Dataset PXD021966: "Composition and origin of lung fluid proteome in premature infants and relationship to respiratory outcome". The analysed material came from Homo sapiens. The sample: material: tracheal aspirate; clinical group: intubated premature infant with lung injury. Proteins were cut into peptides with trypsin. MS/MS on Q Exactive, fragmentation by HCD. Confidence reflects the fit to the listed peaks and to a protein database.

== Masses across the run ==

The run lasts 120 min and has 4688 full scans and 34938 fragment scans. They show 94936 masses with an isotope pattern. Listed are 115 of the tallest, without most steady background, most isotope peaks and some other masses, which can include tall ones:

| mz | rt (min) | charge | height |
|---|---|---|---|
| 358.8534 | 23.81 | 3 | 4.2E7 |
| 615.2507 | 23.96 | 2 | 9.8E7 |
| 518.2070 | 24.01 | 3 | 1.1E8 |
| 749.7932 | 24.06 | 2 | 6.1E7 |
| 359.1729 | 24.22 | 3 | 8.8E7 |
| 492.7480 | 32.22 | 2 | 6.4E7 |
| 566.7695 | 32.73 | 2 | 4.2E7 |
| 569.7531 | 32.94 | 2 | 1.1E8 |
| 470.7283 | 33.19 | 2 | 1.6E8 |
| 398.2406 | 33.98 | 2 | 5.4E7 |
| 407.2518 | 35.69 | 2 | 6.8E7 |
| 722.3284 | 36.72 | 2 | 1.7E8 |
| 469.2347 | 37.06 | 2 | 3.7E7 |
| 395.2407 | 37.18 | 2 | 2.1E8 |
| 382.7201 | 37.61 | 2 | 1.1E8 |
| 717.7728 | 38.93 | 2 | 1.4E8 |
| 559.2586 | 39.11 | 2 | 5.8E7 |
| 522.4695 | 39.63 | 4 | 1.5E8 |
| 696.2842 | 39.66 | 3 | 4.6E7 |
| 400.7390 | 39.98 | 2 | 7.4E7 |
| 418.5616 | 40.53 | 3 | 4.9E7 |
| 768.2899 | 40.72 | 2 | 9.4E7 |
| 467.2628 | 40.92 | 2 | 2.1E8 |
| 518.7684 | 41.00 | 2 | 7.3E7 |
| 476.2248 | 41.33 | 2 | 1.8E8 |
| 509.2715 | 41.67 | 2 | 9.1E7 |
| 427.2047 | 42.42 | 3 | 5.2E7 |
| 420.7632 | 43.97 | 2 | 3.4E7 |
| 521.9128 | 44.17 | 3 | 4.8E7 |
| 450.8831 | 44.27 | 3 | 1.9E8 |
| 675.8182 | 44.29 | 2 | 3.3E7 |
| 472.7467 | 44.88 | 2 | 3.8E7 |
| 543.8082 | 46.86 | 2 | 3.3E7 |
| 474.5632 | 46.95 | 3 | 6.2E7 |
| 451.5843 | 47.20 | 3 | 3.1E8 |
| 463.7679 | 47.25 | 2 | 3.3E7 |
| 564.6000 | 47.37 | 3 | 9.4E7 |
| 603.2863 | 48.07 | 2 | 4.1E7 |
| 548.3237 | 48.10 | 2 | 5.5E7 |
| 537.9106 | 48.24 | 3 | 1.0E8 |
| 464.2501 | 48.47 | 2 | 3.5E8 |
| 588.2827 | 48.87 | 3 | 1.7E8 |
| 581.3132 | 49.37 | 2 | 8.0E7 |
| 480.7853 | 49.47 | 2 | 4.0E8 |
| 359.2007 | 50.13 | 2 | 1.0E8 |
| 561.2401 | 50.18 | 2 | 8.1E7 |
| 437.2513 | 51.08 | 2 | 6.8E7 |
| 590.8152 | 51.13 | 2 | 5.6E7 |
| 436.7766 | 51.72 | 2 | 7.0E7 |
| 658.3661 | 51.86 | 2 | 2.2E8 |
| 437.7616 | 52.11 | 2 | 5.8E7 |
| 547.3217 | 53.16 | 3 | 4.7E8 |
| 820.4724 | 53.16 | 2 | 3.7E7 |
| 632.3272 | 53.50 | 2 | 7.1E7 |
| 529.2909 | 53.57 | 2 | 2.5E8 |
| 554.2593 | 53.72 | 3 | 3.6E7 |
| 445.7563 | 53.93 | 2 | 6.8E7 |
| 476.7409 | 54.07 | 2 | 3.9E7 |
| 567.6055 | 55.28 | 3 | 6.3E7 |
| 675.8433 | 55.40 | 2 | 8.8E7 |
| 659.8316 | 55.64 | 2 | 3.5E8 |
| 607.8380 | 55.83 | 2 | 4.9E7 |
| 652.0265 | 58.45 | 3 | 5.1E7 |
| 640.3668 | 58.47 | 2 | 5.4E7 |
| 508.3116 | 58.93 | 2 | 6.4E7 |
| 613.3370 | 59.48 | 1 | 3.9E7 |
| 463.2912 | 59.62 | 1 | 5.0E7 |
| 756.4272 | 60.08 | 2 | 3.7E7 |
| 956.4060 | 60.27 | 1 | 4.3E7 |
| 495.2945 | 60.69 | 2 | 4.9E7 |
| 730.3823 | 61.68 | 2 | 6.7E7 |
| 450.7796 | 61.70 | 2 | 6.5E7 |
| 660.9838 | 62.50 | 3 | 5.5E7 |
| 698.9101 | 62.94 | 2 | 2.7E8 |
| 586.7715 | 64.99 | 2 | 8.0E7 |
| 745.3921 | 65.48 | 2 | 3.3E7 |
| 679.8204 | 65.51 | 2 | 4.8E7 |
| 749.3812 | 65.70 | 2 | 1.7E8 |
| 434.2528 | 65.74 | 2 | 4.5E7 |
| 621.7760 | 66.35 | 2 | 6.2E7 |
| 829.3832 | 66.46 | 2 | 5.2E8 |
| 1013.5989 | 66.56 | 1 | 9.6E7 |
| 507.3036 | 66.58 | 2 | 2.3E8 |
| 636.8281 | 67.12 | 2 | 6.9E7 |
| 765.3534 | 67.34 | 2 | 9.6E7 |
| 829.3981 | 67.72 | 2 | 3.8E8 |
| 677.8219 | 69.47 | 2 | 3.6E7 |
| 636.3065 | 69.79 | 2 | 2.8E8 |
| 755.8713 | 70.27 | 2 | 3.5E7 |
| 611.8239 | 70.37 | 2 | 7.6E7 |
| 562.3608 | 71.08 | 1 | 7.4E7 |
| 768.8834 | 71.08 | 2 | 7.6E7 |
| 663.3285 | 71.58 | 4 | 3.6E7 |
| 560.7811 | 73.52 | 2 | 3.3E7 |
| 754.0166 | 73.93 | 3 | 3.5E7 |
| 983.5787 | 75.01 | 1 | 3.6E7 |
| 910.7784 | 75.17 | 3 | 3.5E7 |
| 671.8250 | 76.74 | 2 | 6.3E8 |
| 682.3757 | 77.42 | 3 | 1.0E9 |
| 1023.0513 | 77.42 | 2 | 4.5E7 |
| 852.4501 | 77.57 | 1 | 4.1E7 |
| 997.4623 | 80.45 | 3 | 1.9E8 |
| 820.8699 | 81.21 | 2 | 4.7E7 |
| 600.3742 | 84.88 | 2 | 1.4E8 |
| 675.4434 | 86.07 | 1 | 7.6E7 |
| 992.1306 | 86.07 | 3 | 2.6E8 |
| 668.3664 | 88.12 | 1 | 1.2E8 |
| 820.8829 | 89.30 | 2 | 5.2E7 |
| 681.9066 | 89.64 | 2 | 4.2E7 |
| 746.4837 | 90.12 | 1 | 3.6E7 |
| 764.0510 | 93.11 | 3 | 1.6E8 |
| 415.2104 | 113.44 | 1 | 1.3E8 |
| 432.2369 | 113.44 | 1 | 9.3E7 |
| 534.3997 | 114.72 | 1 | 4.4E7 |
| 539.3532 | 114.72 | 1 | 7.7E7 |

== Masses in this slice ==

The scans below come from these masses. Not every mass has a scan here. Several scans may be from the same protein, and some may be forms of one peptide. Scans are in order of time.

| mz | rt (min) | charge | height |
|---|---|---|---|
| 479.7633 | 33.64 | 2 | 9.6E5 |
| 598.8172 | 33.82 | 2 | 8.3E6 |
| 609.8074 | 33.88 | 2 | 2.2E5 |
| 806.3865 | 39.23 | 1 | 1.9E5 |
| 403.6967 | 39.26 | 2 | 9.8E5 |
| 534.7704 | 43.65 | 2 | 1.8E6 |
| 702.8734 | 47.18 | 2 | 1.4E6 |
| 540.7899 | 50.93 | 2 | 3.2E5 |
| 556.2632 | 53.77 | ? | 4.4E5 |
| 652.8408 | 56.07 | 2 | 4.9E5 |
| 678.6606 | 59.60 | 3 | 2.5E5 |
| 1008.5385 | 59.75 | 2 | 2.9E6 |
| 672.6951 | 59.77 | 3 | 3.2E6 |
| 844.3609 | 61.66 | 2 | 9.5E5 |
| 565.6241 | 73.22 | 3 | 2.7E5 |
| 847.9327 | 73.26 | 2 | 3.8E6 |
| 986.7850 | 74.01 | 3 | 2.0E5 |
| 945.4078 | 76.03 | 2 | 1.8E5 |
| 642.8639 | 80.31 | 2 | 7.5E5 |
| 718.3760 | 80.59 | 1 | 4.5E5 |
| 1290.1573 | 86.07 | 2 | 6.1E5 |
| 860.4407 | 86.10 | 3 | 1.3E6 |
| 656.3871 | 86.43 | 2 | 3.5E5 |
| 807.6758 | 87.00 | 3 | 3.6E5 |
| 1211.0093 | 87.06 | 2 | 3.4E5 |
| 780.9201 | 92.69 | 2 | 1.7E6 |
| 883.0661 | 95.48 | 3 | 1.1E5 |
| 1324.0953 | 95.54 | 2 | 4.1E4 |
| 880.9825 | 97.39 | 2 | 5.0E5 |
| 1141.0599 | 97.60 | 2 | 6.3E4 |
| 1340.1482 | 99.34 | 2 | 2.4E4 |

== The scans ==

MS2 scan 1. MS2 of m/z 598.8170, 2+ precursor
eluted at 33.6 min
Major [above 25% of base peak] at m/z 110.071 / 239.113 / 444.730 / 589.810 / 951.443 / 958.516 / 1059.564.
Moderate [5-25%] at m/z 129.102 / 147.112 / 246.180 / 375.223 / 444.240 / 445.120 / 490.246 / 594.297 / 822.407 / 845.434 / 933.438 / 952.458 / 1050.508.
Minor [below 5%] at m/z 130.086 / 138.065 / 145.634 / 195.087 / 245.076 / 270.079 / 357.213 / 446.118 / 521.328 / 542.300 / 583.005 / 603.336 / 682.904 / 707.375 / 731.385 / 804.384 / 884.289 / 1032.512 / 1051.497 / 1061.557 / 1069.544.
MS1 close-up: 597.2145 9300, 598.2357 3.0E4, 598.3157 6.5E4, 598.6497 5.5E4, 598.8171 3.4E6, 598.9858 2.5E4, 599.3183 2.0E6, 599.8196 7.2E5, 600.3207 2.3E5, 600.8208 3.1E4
Peptide candidates:
1) HTLNQIDEVK | 99%
Labelled peaks: y1 (147.112) | y2 (246.180) | y3 (375.223) | y4 (490.246) | y5 (603.336) | y6 (731.385) | y7 (845.434) | y8 (958.516) | y9 (1059.564) | b2 (239.113) | b5 (594.297) | b6 (707.375) | b7 (822.407) | b8 (951.443) | b9 (1050.508) | y1-H2O (129.102) | y1-NH3 (130.086) | y3-H2O (357.213) | b8-H2O (933.438) | b9-H2O (1032.512) | prec-H2O++ (589.810) | internal DE (245.076) | H immonium (110.071)

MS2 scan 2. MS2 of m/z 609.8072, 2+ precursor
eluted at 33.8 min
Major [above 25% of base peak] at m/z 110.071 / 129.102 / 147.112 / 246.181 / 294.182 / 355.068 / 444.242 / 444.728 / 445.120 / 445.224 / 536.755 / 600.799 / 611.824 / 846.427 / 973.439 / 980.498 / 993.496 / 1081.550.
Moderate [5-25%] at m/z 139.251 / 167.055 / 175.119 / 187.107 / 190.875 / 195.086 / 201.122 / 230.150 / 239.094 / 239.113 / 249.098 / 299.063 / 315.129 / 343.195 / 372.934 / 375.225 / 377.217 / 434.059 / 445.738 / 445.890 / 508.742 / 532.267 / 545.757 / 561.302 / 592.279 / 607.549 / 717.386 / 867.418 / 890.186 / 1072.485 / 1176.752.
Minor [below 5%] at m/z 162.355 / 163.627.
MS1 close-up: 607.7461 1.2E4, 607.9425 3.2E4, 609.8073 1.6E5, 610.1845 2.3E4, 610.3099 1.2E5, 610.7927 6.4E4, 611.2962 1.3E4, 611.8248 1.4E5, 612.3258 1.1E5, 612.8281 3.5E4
Relative to scan 1, this peptide measures about 21.98 Da heavier. Shared peaks include scan 1's b2, y1, y2 and y3. Shifted by that mass: that scan's b8 to 973.439, y7 to 867.418, y8 to 980.498, y9 to 1081.550.
Peptide candidates:
1) HTLNQIDEVK with a sodium ion in place of a proton (+21.982 Da) (unlocalised) | 90%
Labelled peaks: y1 (147.112) | y2 (246.181) | y3 (375.225) | y7 (867.418) | y8 (980.498) | y9 (1081.550) | b2 (239.113) | b8 (973.439) | b9++ (536.755) | y1-H2O (129.102) | y9-H2O++ (532.267) | prec-H2O++ (600.799) | H immonium (110.071)

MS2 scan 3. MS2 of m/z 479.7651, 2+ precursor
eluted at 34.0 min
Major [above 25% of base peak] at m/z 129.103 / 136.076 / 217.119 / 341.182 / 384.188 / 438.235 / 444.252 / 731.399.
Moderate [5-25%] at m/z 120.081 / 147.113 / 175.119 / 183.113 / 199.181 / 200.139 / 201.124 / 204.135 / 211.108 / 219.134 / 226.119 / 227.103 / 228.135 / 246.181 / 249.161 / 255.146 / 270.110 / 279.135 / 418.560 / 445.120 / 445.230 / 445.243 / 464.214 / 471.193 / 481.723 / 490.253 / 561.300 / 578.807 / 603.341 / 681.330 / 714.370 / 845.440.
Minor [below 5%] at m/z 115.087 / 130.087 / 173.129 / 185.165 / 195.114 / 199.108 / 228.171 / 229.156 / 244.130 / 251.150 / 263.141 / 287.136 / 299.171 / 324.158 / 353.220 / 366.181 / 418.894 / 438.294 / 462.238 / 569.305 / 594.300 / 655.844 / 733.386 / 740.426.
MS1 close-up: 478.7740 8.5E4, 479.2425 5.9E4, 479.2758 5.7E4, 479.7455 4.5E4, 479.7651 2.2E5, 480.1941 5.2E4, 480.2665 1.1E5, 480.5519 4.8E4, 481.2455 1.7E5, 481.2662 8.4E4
Compared with scan 1, the neutral mass is about 238.10 Da lighter. The peaks in common include that scan's y1, y2, y4, y5, y6 and y7.
Peptide candidates:
1) LNQIDEVK | 99%
Labelled peaks: y1 (147.113) | y2 (246.181) | y4 (490.253) | y5 (603.341) | y6 (731.399) | y7 (845.440) | b2 (228.135) | y1-H2O (129.103) | y1-NH3 (130.087) | y2-H2O (228.171) | y2-NH3 (229.156) | y6-NH3 (714.370) | b2-NH3 (211.108) | a2 (200.139)

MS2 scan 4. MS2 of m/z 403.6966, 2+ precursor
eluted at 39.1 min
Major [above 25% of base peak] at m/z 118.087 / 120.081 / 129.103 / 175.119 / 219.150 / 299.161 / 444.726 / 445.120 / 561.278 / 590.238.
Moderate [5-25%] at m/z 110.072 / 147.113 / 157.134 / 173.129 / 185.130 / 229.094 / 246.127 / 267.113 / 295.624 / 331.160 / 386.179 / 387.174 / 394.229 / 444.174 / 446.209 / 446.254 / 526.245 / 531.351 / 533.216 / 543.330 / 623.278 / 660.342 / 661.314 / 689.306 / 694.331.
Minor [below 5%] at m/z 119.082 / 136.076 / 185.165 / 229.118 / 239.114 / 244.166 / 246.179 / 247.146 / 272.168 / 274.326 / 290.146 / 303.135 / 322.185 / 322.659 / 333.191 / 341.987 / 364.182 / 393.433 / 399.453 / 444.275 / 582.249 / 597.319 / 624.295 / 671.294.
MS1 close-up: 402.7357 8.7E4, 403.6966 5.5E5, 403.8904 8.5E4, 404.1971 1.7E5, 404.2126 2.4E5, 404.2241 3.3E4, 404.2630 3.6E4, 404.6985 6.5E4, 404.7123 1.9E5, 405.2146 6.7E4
Peptide candidates:
1) HTFM(ox)GVV | 95%
Labelled peaks: y1 (118.087) | b2 (239.114) | b3 (386.179) | b4 (533.216) | b4++ (267.113) | b5 (590.238) | b5++ (295.624) | b6 (689.306) | b5-CH4SO (526.245) | b6-H2O (671.294) | a6 (661.314) | H immonium (110.072) | F immonium (120.081)

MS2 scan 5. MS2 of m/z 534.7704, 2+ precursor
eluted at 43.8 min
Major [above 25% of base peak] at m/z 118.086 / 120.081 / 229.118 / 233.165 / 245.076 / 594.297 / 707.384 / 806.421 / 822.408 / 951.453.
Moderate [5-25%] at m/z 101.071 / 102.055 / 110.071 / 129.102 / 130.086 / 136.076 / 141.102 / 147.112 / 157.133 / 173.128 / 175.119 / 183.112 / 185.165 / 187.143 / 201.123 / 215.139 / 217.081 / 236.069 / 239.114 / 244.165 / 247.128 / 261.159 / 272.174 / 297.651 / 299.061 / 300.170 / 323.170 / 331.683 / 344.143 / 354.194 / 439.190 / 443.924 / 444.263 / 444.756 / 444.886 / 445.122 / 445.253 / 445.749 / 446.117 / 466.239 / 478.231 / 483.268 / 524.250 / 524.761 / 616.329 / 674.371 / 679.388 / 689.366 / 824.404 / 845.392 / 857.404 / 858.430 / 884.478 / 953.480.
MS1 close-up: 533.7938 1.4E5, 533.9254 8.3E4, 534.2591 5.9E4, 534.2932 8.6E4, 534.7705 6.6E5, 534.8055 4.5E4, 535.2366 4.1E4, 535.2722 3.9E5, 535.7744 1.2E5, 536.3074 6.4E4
Against scan 1, this peptide measures about 128.09 Da lighter. The peaks in common include scan 1's b2, b5, b6, b7 and b8. Shifted by that mass: that scan's y2 to 118.086 (y1 here), y3 to 247.128 (y2 here).
Peptide candidates:
1) HTLNQIDEV | 99%
Labelled peaks: y1 (118.086) | y2 (247.128) | b2 (239.114) | b4 (466.239) | b5 (594.297) | b5++ (297.651) | b6 (707.384) | b6++ (354.194) | b7 (822.408) | b8 (951.453) | y2-H2O (229.118) | y3-H2O (344.143) | b6-H2O (689.366) | a6 (679.388) | Q immonium (101.071) | E immonium (102.055) | H immonium (110.071)

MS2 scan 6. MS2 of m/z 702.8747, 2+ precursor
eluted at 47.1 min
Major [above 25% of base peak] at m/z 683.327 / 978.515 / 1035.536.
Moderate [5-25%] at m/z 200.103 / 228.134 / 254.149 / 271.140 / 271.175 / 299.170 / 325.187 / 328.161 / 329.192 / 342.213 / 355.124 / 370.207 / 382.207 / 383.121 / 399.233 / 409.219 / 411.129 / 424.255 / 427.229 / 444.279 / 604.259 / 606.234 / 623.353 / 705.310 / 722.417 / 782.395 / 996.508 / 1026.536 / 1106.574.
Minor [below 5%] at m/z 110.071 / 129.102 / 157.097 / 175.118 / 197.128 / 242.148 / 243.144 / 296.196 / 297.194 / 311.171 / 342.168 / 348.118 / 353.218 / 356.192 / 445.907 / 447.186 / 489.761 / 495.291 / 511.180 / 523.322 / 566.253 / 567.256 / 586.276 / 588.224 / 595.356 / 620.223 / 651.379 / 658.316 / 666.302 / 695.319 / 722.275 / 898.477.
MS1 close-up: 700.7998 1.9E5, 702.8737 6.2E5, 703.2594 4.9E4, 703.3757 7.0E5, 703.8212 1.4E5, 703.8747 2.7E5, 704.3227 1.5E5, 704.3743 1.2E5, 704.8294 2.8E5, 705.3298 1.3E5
Peptide candidates:
1) VGAAAGPVVPPC(cam)PGR | 99%
Labelled peaks: y1 (175.118) | y3 (329.192) | y5 (586.276) | y6 (683.327) | y7 (782.395) | y9 (978.515) | y9++ (489.761) | y10 (1035.536) | y11 (1106.574) | b2 (157.097) | b3 (228.134) | b4 (299.170) | b5 (370.207) | b6 (427.229) | b8 (623.353) | b9 (722.417) | y6-NH3 (666.302) | b6-H2O (409.219) | a2 (129.102) | a4 (271.175) | a5 (342.213) | a6 (399.233) | a8 (595.356) | internal PV (197.128) | internal GAA (200.103) | internal GPV (254.149) | internal GAAA (271.140) | internal PVV (296.196) | internal AGPV (325.187) | internal GPVV (353.218)

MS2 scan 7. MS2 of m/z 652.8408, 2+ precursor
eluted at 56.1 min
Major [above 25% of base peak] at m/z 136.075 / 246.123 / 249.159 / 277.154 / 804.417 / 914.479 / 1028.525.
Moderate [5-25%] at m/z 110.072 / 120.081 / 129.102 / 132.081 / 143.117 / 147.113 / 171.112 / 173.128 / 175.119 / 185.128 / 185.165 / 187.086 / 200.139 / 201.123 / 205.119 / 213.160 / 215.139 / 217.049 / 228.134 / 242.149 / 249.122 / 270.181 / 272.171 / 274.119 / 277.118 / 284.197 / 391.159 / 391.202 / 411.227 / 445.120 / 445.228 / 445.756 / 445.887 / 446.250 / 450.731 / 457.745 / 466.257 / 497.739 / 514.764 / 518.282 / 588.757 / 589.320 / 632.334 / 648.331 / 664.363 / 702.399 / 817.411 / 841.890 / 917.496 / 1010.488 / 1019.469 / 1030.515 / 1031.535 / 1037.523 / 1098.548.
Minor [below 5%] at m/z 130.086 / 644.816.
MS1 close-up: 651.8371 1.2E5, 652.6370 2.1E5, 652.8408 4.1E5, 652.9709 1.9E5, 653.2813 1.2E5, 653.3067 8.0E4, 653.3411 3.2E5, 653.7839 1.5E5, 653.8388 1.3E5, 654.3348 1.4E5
Peptide candidates:
1) YINPDLALEEK | 99%
Labelled peaks: y1 (147.113) | y4 (518.282) | y5 (589.320) | y6 (702.399) | y8 (914.479) | y8++ (457.745) | y9 (1028.525) | y9++ (514.764) | b2 (277.154) | b3 (391.202) | y1-H2O (129.102) | y1-NH3 (130.086) | a2 (249.159) | internal LA (185.128) | internal IN-CO (200.139) | internal IN (228.134) | Y immonium (136.075)

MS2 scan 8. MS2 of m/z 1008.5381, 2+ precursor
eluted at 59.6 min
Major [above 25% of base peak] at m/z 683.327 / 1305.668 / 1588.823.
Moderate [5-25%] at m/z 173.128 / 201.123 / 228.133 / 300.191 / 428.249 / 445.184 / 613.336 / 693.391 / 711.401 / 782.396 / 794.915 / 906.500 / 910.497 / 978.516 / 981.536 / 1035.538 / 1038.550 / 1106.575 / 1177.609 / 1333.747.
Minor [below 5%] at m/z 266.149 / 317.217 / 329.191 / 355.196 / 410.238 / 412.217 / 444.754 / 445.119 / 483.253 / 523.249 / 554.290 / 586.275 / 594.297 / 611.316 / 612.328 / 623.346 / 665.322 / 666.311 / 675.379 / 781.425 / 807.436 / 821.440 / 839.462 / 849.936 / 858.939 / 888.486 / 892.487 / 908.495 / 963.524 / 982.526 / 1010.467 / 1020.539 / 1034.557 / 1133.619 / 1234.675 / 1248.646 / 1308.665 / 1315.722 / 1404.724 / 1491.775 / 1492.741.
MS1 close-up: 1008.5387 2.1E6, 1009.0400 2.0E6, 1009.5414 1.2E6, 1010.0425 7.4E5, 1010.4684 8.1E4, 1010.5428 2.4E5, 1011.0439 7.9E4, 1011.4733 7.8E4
Against scan 6, this peptide measures about 611.33 Da heavier. The peaks in common include scan 6's y3, y5, y6, y7, y9, y10 and y11. Moved by the same mass: scan 6's b3 to 839.462 (b9 here), b4 to 910.497 (b10 here), b5 to 981.536 (b11 here), b6 to 1038.550 (b12 here), b8 to 1234.675 (b14 here).
Peptide candidates:
1) TVVQPSVGAAAGPVVPPC(cam)PGR | 99%
Labelled peaks: y3 (329.191) | y5 (586.275) | y6 (683.327) | y7 (782.396) | y9 (978.516) | y10 (1035.538) | y11 (1106.575) | y12 (1177.609) | y13 (1248.646) | y14 (1305.668) | y16 (1491.775) | y17 (1588.823) | y17++ (794.915) | y18++ (858.939) | b2 (201.123) | b3 (300.191) | b4 (428.249) | b6 (612.328) | b7 (711.401) | b9 (839.462) | b10 (910.497) | b11 (981.536) | b12 (1038.550) | b14 (1234.675) | b15 (1333.747) | y18-H2O++ (849.936) | b4-H2O (410.238) | b7-H2O (693.391) | b10-H2O (892.487) | b11-H2O (963.524) | b12-H2O (1020.539) | b15-H2O (1315.722) | a2 (173.128) | internal VQ (228.133) | internal VQPS (412.217) | internal PSVGAA (483.253)

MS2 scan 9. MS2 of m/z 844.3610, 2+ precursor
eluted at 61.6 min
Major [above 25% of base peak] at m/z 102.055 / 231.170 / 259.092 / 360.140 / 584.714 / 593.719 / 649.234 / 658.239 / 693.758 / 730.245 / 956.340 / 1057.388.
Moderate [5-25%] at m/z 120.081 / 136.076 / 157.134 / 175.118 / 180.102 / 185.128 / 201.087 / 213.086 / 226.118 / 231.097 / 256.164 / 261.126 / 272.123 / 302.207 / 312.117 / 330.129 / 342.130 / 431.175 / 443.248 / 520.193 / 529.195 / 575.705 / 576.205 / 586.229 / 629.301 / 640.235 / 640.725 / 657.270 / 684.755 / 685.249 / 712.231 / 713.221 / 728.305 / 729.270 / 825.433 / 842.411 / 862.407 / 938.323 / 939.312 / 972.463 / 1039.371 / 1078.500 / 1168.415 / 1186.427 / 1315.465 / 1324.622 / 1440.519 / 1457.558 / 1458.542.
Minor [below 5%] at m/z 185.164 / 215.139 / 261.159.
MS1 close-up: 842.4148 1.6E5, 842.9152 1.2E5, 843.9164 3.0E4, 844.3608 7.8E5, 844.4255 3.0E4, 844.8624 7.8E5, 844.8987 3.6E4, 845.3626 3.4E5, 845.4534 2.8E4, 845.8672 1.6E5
Peptide candidates:
1) QPNC(cam)DDPETEEAALV | 98%
Labelled peaks: y2 (231.170) | y3 (302.207) | b2 (226.118) | b6 (730.245) | b8 (956.340) | b9 (1057.388) | b10 (1186.427) | b11 (1315.465) | b13 (1457.558) | b6-H2O (712.231) | b6-NH3 (713.221) | b8-H2O (938.323) | b8-NH3 (939.312) | b9-H2O (1039.371) | b10-H2O (1168.415) | b13-NH3 (1440.519) | internal AAL (256.164) | internal EAA (272.123) | internal EEA-H2O (312.117) | internal EEA (330.129) | internal DPE (342.130) | internal ETE (360.140) | internal TEEA (431.175) | internal PETEEA (657.270) | E immonium (102.055)

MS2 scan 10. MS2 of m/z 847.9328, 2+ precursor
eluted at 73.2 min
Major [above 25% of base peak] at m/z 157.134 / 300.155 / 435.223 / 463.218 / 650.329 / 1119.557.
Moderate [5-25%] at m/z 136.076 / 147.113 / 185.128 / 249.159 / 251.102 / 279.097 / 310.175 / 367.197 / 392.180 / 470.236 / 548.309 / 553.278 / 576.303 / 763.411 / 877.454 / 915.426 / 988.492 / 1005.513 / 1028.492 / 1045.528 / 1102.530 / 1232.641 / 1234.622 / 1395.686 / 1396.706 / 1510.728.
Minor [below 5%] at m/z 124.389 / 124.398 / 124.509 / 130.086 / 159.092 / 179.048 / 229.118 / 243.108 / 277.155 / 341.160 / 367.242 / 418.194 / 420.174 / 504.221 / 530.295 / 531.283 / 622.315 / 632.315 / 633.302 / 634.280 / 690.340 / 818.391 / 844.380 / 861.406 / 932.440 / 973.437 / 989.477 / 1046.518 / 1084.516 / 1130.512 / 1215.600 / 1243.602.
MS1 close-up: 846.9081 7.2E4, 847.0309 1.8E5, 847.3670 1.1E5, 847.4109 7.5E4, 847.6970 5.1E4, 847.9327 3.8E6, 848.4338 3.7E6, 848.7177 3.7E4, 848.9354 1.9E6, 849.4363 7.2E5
Peptide candidates:
1) AIDYINQNLPWGYK | 99%
Labelled peaks: y1 (147.113) | y2 (310.175) | y3 (367.197) | y4 (553.278) | y5 (650.329) | y6 (763.411) | y7 (877.454) | y8 (1005.513) | y9 (1119.557) | y10 (1232.641) | y12 (1510.728) | b2 (185.128) | b3 (300.155) | b4 (463.218) | b5 (576.303) | b6 (690.340) | b8 (932.440) | b9 (1045.528) | y1-NH3 (130.086) | y5-NH3 (633.302) | y8-NH3 (988.492) | y9-NH3 (1102.530) | b8-NH3 (915.426) | a2 (157.134) | a4 (435.223) | a5 (548.309) | internal ID (229.118) | internal NQ (243.108) | internal YI-CO (249.159) | internal DY-CO (251.102) | internal YI (277.155) | internal DY (279.097) | internal PWG (341.160) | internal IDY (392.180) | internal INQN (470.236) | internal PWGY (504.221) | Y immonium (136.076) | W immonium (159.092)

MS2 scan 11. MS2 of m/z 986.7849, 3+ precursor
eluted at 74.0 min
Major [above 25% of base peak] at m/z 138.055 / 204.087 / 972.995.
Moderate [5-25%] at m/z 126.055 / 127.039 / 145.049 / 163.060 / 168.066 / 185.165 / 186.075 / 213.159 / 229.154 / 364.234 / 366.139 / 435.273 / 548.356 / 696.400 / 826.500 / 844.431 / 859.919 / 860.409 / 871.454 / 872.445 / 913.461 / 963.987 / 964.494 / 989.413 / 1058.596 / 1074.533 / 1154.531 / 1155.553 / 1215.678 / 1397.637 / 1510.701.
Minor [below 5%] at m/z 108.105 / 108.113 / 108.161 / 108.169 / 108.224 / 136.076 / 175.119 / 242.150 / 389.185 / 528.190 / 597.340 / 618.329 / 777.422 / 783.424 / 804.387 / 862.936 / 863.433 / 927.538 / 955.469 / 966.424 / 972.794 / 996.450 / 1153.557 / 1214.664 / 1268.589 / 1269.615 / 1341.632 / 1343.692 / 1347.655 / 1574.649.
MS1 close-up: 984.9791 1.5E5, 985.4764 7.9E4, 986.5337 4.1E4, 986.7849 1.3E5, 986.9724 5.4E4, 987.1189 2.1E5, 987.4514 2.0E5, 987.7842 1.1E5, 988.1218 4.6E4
Peptide candidates:
1) LLHALGGDDFLGMLN(HexNAc2Hex5)R | 90%
Labelled peaks: y1 (175.119) | b3 (364.234) | b4 (435.273) | b5 (548.356) | b8 (777.422) | ox HexNAc fragment (138.055) | ox HexNAc-2H2O (168.066) | ox HexNAc-H2O (186.075) | ox HexNAc (204.087) | ox HexHexNAc (366.139) | ox Hex2HexNAc (528.190) | Y0++ (871.454) | Y1++ (972.995) | Y2++ (1074.533) | Y3++ (1155.553) | internal ALG (242.150)

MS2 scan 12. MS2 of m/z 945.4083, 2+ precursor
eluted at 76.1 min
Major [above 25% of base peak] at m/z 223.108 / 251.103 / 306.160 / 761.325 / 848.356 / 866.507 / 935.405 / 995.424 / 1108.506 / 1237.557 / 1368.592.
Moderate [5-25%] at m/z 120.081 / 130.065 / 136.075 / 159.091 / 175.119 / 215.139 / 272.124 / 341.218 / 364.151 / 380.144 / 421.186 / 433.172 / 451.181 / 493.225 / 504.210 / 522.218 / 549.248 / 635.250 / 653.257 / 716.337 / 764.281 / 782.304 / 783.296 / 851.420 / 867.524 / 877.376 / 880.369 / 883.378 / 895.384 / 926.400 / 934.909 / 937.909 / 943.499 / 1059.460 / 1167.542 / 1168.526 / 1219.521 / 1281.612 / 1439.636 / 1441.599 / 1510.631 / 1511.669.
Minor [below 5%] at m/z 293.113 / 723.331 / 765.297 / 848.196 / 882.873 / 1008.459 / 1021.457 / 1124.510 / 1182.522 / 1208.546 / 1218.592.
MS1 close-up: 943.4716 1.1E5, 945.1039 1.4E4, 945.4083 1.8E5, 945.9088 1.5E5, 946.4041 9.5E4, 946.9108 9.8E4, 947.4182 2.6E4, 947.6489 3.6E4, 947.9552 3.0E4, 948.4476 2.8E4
Peptide candidates:
1) SYEAAMELFSPDQDMR | 99%
Labelled peaks: y1 (175.119) | y2 (306.160) | y3 (421.186) | y4 (549.248) | y6 (761.325) | y7 (848.356) | y8 (995.424) | y9 (1108.506) | y10 (1237.557) | y11 (1368.592) | y12 (1439.636) | b2 (251.103) | b3 (380.144) | b4 (451.181) | b5 (522.218) | b6 (653.257) | b7 (782.304) | b8 (895.384) | b4-H2O (433.172) | b5-H2O (504.210) | b6-H2O (635.250) | b7-H2O (764.281) | b8-H2O (877.376) | b11-H2O (1208.546) | a2 (223.108) | internal EAA (272.124) | internal YE (293.113) | internal YEA (364.151) | F immonium (120.081) | Y immonium (136.075)

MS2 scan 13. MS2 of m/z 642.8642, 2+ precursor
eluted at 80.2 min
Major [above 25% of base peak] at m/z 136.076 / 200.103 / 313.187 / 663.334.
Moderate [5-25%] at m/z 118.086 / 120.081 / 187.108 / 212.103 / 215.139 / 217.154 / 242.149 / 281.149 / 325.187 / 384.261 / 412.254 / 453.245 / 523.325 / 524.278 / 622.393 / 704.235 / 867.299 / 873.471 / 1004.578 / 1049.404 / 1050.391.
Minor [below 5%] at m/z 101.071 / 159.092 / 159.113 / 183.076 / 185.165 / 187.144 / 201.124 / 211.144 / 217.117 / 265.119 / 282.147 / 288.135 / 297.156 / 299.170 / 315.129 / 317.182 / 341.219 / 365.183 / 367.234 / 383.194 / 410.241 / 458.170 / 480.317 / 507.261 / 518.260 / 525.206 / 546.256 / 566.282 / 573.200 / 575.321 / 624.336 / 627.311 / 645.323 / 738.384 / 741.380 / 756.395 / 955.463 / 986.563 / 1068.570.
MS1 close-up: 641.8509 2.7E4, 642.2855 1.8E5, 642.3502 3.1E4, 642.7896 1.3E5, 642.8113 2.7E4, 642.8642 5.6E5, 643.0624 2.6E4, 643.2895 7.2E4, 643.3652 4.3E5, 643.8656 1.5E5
Peptide candidates:
1) AQLVPLPPSTYV | 99%
Labelled peaks: y1 (118.086) | y2 (281.149) | y5 (566.282) | y6 (663.334) | y8 (873.471) | b2 (200.103) | b3 (313.187) | b4 (412.254) | b6 (622.393) | b10 (1004.578) | y6-H2O (645.323) | b2-NH3 (183.076) | b10-H2O (986.563) | a4 (384.261) | internal PL (211.144) | internal QL (242.149) | internal TY (265.119) | internal PPS (282.147) | internal QLV (341.219) | internal PPST (383.194) | internal PPSTY (546.256) | Q immonium (101.071) | Y immonium (136.076)

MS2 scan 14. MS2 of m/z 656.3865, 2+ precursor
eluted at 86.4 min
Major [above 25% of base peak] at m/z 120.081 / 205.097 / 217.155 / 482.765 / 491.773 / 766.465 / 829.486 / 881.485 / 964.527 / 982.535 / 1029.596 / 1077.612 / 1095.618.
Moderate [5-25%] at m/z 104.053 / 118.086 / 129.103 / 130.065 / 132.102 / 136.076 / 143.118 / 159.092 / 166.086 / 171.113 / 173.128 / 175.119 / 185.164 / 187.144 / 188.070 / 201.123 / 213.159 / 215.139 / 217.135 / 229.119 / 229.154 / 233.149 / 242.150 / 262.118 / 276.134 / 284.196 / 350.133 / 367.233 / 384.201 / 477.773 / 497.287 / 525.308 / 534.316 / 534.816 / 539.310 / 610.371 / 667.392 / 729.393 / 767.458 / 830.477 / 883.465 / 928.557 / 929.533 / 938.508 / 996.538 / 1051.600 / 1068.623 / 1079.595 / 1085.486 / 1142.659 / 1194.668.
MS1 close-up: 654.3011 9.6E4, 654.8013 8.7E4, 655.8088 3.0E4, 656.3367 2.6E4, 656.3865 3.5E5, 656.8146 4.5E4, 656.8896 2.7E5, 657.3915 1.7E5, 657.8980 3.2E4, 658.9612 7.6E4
Peptide candidates:
1) VFHLLGVDTLVV | 99%
Labelled peaks: y1 (118.086) | y2 (217.155) | b3 (384.201) | b4 (497.287) | b5 (610.371) | b6 (667.392) | b7 (766.465) | b8 (881.485) | b9 (982.535) | b9++ (491.773) | b10 (1095.618) | b9-H2O (964.527) | b9-H2O++ (482.765) | b10-H2O (1077.612) | b10-H2O++ (539.310) | internal LG-CO (143.118) | internal LG (171.113) | internal LV-CO (185.164) | internal TL-CO (187.144) | internal LV (213.159) | internal TL (215.139) | internal LLG (284.196) | F immonium (120.081)

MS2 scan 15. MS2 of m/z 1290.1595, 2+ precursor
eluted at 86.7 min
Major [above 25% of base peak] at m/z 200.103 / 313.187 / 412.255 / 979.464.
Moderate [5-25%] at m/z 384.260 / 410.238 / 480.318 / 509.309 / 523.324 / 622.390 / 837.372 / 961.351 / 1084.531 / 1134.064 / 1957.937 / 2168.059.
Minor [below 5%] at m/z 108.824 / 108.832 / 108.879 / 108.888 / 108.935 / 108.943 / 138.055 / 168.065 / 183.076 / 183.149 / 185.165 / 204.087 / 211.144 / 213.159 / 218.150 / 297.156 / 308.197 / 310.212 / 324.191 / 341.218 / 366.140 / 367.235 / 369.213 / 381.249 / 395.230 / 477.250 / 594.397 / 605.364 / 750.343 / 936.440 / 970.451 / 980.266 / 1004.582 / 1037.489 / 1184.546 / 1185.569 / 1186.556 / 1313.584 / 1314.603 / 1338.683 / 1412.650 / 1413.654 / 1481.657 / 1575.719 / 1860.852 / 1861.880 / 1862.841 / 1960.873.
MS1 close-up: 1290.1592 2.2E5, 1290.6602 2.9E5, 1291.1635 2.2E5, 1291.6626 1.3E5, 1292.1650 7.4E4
Relative to scan 13, the neutral mass is about 1294.59 Da heavier. The peaks in common include scan 13's b2, b3, b4, b6 and b10. Moved by the same mass: scan 13's y1 to 1412.650 (y13 here), y2 to 1575.719 (y14 here), y5 to 1860.852 (y17 here), y6 to 1957.937 (y18 here), y8 to 2168.059 (y20 here).
Peptide candidates:
1) AQLVPLPPSTYVEFTVSGTDC(cam)VAK | 99%
Labelled peaks: y2 (218.150) | y4 (477.250) | y7 (750.343) | y8 (837.372) | y9 (936.440) | y10 (1037.489) | y11 (1184.546) | y12 (1313.584) | y13 (1412.650) | y14 (1575.719) | y17 (1860.852) | y18 (1957.937) | y18++ (979.464) | y20 (2168.059) | y20++ (1084.531) | y21++ (1134.064) | b2 (200.103) | b3 (313.187) | b4 (412.255) | b5 (509.309) | b6 (622.390) | b10 (1004.582) | y18-H2O++ (970.451) | b2-NH3 (183.076) | b4-NH3 (395.230) | b6-NH3 (605.364) | a4 (384.260) | a6 (594.397) | internal PL-CO (183.149) | internal LV-CO (185.165) | internal PL (211.144) | internal LV (213.159) | internal PLP (308.197) | internal LVP (310.212) | internal QLV (341.218) | y13 13C (1413.654)

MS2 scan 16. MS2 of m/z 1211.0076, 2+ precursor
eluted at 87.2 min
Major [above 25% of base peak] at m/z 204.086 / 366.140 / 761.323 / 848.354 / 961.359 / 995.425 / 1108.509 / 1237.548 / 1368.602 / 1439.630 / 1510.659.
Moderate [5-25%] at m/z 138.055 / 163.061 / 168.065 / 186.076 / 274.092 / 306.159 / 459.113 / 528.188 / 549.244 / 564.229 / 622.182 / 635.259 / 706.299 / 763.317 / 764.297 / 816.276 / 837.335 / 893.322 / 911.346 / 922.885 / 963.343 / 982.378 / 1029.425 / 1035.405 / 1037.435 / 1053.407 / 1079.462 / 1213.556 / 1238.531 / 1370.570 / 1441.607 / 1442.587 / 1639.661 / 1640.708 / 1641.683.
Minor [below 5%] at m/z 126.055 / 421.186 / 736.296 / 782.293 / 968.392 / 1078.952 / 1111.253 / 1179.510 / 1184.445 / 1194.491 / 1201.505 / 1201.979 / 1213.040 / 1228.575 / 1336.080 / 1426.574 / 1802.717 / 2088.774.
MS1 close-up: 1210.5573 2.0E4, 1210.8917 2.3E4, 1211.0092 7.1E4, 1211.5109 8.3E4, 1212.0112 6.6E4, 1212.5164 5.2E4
Compared with scan 12, this peptide measures about 531.20 Da heavier. Shared peaks include that scan's y4, y6, y7, y8, y9, y10, y11 and y12. Shifted by that mass: that scan's b2 to 782.293 (b7 here), b3 to 911.346 (b8 here), b4 to 982.378 (b9 here), b5 to 1053.407 (b10 here), b6 to 1184.445 (b11 here).
Peptide candidates:
1) MDTPSSYEAAMELFSPDQDMR | 99%
Labelled peaks: y2 (306.159) | y3 (421.186) | y4 (549.244) | y6 (761.323) | y7 (848.354) | y8 (995.425) | y9 (1108.509) | y10 (1237.548) | y11 (1368.602) | y12 (1439.630) | y13 (1510.659) | y18++ (1037.435) | b7 (782.293) | b8 (911.346) | b9 (982.378) | b10 (1053.407) | b11 (1184.445) | b13 (1426.574) | y19-H2O++ (1078.952) | y19-NH3++ (1079.462) | b7-H2O (764.297) | b8-H2O (893.322) | b10-H2O (1035.405) | prec-H2O++ (1201.979) | internal PSSYE (564.229)

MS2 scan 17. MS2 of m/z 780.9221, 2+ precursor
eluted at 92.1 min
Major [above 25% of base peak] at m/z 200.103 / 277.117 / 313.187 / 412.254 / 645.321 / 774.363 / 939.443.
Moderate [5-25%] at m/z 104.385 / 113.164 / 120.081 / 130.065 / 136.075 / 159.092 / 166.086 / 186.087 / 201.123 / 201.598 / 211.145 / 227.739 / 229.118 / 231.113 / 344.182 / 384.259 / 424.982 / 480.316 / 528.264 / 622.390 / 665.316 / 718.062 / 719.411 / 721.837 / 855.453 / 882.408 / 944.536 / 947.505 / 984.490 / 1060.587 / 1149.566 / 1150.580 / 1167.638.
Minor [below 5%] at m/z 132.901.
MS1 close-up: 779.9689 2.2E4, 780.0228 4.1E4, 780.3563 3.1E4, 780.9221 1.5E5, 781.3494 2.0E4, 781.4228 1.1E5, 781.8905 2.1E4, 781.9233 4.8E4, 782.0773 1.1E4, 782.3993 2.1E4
Compared with scan 13, this peptide measures about 276.12 Da heavier. The peaks in common include scan 13's b2, b3, b4 and b6. Shifted by that mass: that scan's y6 to 939.443 (y8 here).
Peptide candidates:
1) AQLVPLPPSTYVEF | 90%
Labelled peaks: y1 (166.086) | y8 (939.443) | b2 (200.103) | b3 (313.187) | b4 (412.254) | b6 (622.390) | b11 (1167.638) | y2-H2O (277.117) | a4 (384.259) | internal VE-CO (201.123) | internal PL (211.145) | internal VE (229.118) | internal PPSTYV (645.321) | F immonium (120.081) | Y immonium (136.075)

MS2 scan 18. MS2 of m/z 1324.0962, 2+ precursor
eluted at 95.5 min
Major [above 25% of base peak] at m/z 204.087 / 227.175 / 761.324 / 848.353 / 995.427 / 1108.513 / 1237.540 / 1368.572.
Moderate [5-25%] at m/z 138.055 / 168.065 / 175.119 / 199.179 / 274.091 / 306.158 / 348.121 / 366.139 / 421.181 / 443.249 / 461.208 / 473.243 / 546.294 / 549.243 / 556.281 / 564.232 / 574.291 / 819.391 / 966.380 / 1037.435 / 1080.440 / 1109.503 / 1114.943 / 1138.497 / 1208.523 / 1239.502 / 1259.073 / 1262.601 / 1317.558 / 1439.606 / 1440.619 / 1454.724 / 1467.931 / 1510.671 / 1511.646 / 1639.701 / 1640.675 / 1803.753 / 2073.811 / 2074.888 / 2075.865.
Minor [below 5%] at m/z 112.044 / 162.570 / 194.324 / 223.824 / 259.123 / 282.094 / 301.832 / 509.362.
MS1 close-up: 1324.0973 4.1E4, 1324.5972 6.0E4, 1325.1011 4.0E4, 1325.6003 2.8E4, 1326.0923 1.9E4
Against scan 16, this peptide measures about 226.18 Da heavier. The peaks in common include scan 16's y6, y7, y8, y9, y10, y12, y13 and y18++.
Peptide candidates:
1) LLMDTPSSYEAAMELFSPDQDMR | 99%
Labelled peaks: y1 (175.119) | y2 (306.158) | y3 (421.181) | y4 (549.243) | y6 (761.324) | y7 (848.353) | y8 (995.427) | y9 (1108.513) | y10 (1237.540) | y11 (1368.572) | y12 (1439.606) | y13 (1510.671) | y14 (1639.701) | y18++ (1037.435) | b2 (227.175) | b4 (473.243) | b5 (574.291) | b5-H2O (556.281) | a2 (199.179) | a5 (546.294) | internal MDT (348.121) | internal LMDT (461.208) | internal PSSYE (564.232) | y12 13C (1440.619)

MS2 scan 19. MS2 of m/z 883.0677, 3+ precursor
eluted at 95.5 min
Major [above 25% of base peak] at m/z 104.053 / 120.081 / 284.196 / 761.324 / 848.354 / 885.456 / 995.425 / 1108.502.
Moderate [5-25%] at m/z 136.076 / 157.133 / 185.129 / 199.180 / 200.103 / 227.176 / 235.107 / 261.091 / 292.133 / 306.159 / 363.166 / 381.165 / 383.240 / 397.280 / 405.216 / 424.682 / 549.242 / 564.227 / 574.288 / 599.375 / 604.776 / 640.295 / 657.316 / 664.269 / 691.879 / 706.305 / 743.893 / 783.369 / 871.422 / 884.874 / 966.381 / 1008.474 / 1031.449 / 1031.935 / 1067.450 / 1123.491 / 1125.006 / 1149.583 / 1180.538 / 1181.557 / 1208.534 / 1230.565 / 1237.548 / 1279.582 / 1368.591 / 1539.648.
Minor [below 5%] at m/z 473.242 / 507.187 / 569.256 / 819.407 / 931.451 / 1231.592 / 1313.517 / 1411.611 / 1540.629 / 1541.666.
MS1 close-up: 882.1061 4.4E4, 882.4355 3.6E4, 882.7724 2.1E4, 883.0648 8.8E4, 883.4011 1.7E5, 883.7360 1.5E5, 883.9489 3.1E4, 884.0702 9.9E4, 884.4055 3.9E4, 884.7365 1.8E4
The same neutral mass as scan 18, at another charge and at about the same time. The peaks in common include that scan's y2, y4, y6, y7, y8, y9, y10 and y11.
Peptide candidates:
1) LLMDTPSSYEAAMELFSPDQDMR | 99%
Labelled peaks: y2 (306.159) | y4 (549.242) | y5 (664.269) | y6 (761.324) | y6++ (381.165) | y7 (848.354) | y7++ (424.682) | y8 (995.425) | y9 (1108.502) | y10 (1237.548) | y11 (1368.591) | b2 (227.176) | b4 (473.242) | b5 (574.288) | b9 (1008.474) | b11 (1208.534) | b12 (1279.582) | a2 (199.180) | internal FS (235.107) | internal ME (261.091) | internal PSSYE (564.227) | M immonium (104.053) | F immonium (120.081) | Y immonium (136.076)

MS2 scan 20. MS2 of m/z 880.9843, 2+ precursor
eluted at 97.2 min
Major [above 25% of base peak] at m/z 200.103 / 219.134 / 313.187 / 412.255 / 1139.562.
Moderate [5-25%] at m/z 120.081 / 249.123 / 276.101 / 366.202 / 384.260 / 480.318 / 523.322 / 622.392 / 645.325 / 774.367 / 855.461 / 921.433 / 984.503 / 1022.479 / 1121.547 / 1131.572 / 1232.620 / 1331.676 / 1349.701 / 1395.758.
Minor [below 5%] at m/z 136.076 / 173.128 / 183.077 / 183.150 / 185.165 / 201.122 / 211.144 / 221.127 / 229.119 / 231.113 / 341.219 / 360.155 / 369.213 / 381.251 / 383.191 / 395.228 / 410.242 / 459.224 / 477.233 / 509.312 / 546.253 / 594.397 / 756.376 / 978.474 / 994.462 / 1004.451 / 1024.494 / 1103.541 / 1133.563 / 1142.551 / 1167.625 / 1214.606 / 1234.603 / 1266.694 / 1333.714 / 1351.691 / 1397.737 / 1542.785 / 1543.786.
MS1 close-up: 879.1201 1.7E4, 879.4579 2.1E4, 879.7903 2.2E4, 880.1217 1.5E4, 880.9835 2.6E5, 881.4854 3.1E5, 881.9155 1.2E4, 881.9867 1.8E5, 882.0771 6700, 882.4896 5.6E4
Relative to scan 17, this peptide measures about 200.12 Da heavier. The peaks in common include that scan's b2, b3, b4 and b6. Moved by the same mass: scan 17's y1 to 366.202 (y3 here), y8 to 1139.562 (y10 here).
Peptide candidates:
1) AQLVPLPPSTYVEFTV | 90%
Labelled peaks: y2 (219.134) | y3 (366.202) | y10 (1139.562) | y12 (1349.701) | b2 (200.103) | b3 (313.187) | b4 (412.255) | b5 (509.312) | b6 (622.392) | b13 (1395.758) | y2-H2O (201.122) | y4-H2O (477.233) | y9-H2O (1024.494) | y10-H2O (1121.547) | y12-H2O (1331.676) | b2-NH3 (183.077) | b4-NH3 (395.228) | a4 (384.260) | a6 (594.397) | internal PL-CO (183.150) | internal PL (211.144) | internal FT-CO (221.127) | internal VE (229.119) | internal FT-H2O (231.113) | internal FT (249.123) | internal QLV (341.219) | internal PPST (383.191) | internal PPSTY (546.253) | internal PPSTYV (645.325) | F immonium (120.081) | Y immonium (136.076)

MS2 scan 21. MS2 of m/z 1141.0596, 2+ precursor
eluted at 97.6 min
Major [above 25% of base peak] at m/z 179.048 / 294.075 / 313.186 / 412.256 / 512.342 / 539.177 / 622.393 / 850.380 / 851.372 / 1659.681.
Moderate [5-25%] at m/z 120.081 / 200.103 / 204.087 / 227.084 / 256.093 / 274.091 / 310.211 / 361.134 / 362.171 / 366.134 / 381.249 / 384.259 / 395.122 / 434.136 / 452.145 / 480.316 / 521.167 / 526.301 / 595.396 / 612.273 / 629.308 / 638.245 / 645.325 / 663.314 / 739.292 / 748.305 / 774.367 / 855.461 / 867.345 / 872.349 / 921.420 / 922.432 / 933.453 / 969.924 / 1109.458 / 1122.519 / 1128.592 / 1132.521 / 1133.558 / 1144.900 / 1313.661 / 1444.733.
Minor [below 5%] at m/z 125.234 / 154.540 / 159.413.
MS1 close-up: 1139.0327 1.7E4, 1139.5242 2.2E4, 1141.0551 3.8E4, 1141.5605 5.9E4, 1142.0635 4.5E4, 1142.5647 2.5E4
Against scan 15, the neutral mass is about 298.20 Da lighter. The peaks in common include that scan's b2, b3, b4 and b6. Moved by the same mass: scan 15's y4 to 179.048 (y1 here), y7 to 452.145 (y4 here), y8 to 539.177 (y5 here), y9 to 638.245 (y6 here), y10 to 739.292 (y7 here).
Peptide candidates:
1) AQLVPLPPSTYVEFTVSGTDC(cam) | 99%
Labelled peaks: y1 (179.048) | y2 (294.075) | y3 (395.122) | y4 (452.145) | y5 (539.177) | y6 (638.245) | y7 (739.292) | b2 (200.103) | b3 (313.186) | b4 (412.256) | b6 (622.393) | y4-H2O (434.136) | y5-H2O (521.167) | a4 (384.259) | internal LVP (310.211) | internal SGTD (361.134) | internal PPSTYV (645.325) | F immonium (120.081)

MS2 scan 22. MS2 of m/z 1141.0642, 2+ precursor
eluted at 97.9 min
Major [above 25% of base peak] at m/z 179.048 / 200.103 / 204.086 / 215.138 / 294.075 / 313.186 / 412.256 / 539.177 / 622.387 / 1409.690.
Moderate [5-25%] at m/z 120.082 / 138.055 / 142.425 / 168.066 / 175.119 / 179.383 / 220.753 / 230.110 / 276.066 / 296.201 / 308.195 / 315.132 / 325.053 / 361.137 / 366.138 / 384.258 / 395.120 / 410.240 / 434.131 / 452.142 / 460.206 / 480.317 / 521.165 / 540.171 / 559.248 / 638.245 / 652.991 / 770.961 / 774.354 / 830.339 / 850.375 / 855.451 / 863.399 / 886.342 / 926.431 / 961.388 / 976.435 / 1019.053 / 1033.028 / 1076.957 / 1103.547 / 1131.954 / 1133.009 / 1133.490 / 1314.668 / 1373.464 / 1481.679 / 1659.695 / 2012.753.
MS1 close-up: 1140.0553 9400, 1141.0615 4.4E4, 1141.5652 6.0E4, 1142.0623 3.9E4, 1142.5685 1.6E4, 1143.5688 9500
Same precursor as scan 21 and at about the same time. Shared peaks include scan 21's b4, b6, y1, y2, y3, y4, y5 and y6.
Peptide candidates:
1) AQLVPLPPSTYVEFTVSGTDC(cam) | 99%
Labelled peaks: y1 (179.048) | y2 (294.075) | y3 (395.120) | y4 (452.142) | y5 (539.177) | y6 (638.245) | y15 (1659.695) | b2 (200.103) | b3 (313.186) | b4 (412.256) | b6 (622.387) | y2-H2O (276.066) | y4-H2O (434.131) | y5-H2O (521.165) | a4 (384.258) | internal PLP (308.195) | internal SGTD (361.137) | F immonium (120.082)

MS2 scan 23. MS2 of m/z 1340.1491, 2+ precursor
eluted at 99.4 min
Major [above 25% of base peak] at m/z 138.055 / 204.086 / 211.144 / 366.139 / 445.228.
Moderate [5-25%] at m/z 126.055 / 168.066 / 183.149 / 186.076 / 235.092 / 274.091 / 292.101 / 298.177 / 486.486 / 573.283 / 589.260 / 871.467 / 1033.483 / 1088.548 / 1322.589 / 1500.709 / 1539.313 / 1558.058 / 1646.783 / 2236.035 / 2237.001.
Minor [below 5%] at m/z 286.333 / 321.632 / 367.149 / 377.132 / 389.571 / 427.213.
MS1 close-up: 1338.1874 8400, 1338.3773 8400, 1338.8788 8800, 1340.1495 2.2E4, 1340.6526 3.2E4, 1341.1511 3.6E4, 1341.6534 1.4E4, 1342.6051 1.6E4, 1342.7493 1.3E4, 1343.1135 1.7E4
Peptide candidates:
1) FLGPEIFFHPEFANPDFTQPISE | 60%
Labelled peaks: y2 (235.092) | y4 (445.228) | y5 (573.283) | y9 (1033.483) | b9 (1088.548) | b14 (1646.783) | y4-H2O (427.213) | internal PIS (298.177) | internal PDFTQ (589.260)

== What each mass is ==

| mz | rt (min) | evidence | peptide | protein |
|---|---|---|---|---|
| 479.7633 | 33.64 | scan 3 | LNQIDEVK | AHSG |
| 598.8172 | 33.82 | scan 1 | HTLNQIDEVK | AHSG |
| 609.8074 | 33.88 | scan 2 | HTLNQIDEVK, carrying a sodium ion in place of a proton (+21.982 Da) at an undetermined site | AHSG |
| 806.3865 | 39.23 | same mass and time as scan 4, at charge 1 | HTFM(ox)GVV | AHSG |
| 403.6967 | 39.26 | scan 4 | HTFM(ox)GVV | AHSG |
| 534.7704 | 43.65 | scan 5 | HTLNQIDEV | AHSG |
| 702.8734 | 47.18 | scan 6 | VGAAAGPVVPPC(cam)PGR | AHSG |
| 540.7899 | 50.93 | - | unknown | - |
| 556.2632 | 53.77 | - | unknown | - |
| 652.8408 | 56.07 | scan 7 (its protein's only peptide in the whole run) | YINPDLALEEK | STIP1 (rests on one peptide) |
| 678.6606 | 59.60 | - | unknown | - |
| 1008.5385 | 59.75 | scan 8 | TVVQPSVGAAAGPVVPPC(cam)PGR | AHSG |
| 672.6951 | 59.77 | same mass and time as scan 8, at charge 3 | TVVQPSVGAAAGPVVPPC(cam)PGR | AHSG |
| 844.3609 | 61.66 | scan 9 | QPNC(cam)DDPETEEAALV | AHSG |
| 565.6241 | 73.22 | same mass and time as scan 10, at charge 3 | AIDYINQNLPWGYK | AHSG |
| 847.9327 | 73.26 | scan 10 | AIDYINQNLPWGYK | AHSG |
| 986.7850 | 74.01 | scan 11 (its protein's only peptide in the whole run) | LLHALGGDDFLGMLN(HexNAc2Hex5)R | PCYOX1 (rests on one peptide) |
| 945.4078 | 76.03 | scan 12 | SYEAAMELFSPDQDMR | SCGB1A1 |
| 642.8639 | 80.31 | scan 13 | AQLVPLPPSTYV | AHSG |
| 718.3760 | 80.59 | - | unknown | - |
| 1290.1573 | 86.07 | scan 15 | AQLVPLPPSTYVEFTVSGTDC(cam)VAK | AHSG |
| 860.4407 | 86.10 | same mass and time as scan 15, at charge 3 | AQLVPLPPSTYVEFTVSGTDC(cam)VAK | AHSG |
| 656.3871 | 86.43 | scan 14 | VFHLLGVDTLVV | PNP |
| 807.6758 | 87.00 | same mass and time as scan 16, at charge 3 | MDTPSSYEAAMELFSPDQDMR | SCGB1A1 |
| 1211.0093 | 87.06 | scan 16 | MDTPSSYEAAMELFSPDQDMR | SCGB1A1 |
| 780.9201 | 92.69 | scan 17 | AQLVPLPPSTYVEF | AHSG |
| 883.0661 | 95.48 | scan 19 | LLMDTPSSYEAAMELFSPDQDMR | SCGB1A1 |
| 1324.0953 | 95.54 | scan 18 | LLMDTPSSYEAAMELFSPDQDMR | SCGB1A1 |
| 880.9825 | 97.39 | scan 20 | AQLVPLPPSTYVEFTV | AHSG |
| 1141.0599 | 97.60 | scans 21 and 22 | AQLVPLPPSTYVEFTVSGTDC(cam) | AHSG |
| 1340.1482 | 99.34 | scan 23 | FLGPEIFFHPEFANPDFTQPISE (uncertain) | ACTR3, if the peptide is right |

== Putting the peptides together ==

- Scans 1, 2, 3, 4, 5, 6, 8, 9, 10, 13, 15, 17, 20, 21 and 22: 13 peptides of Alpha-2-HS-glycoprotein (AHSG, P02765). These scans cover residues 29-67, 188-211, 318-324 and 341-361 of its 367 residues.
- Scans 12, 16, 18 and 19: 3 peptides of Uteroglobin (SCGB1A1, P11684). These scans cover residues 34-56 of its 91 residues.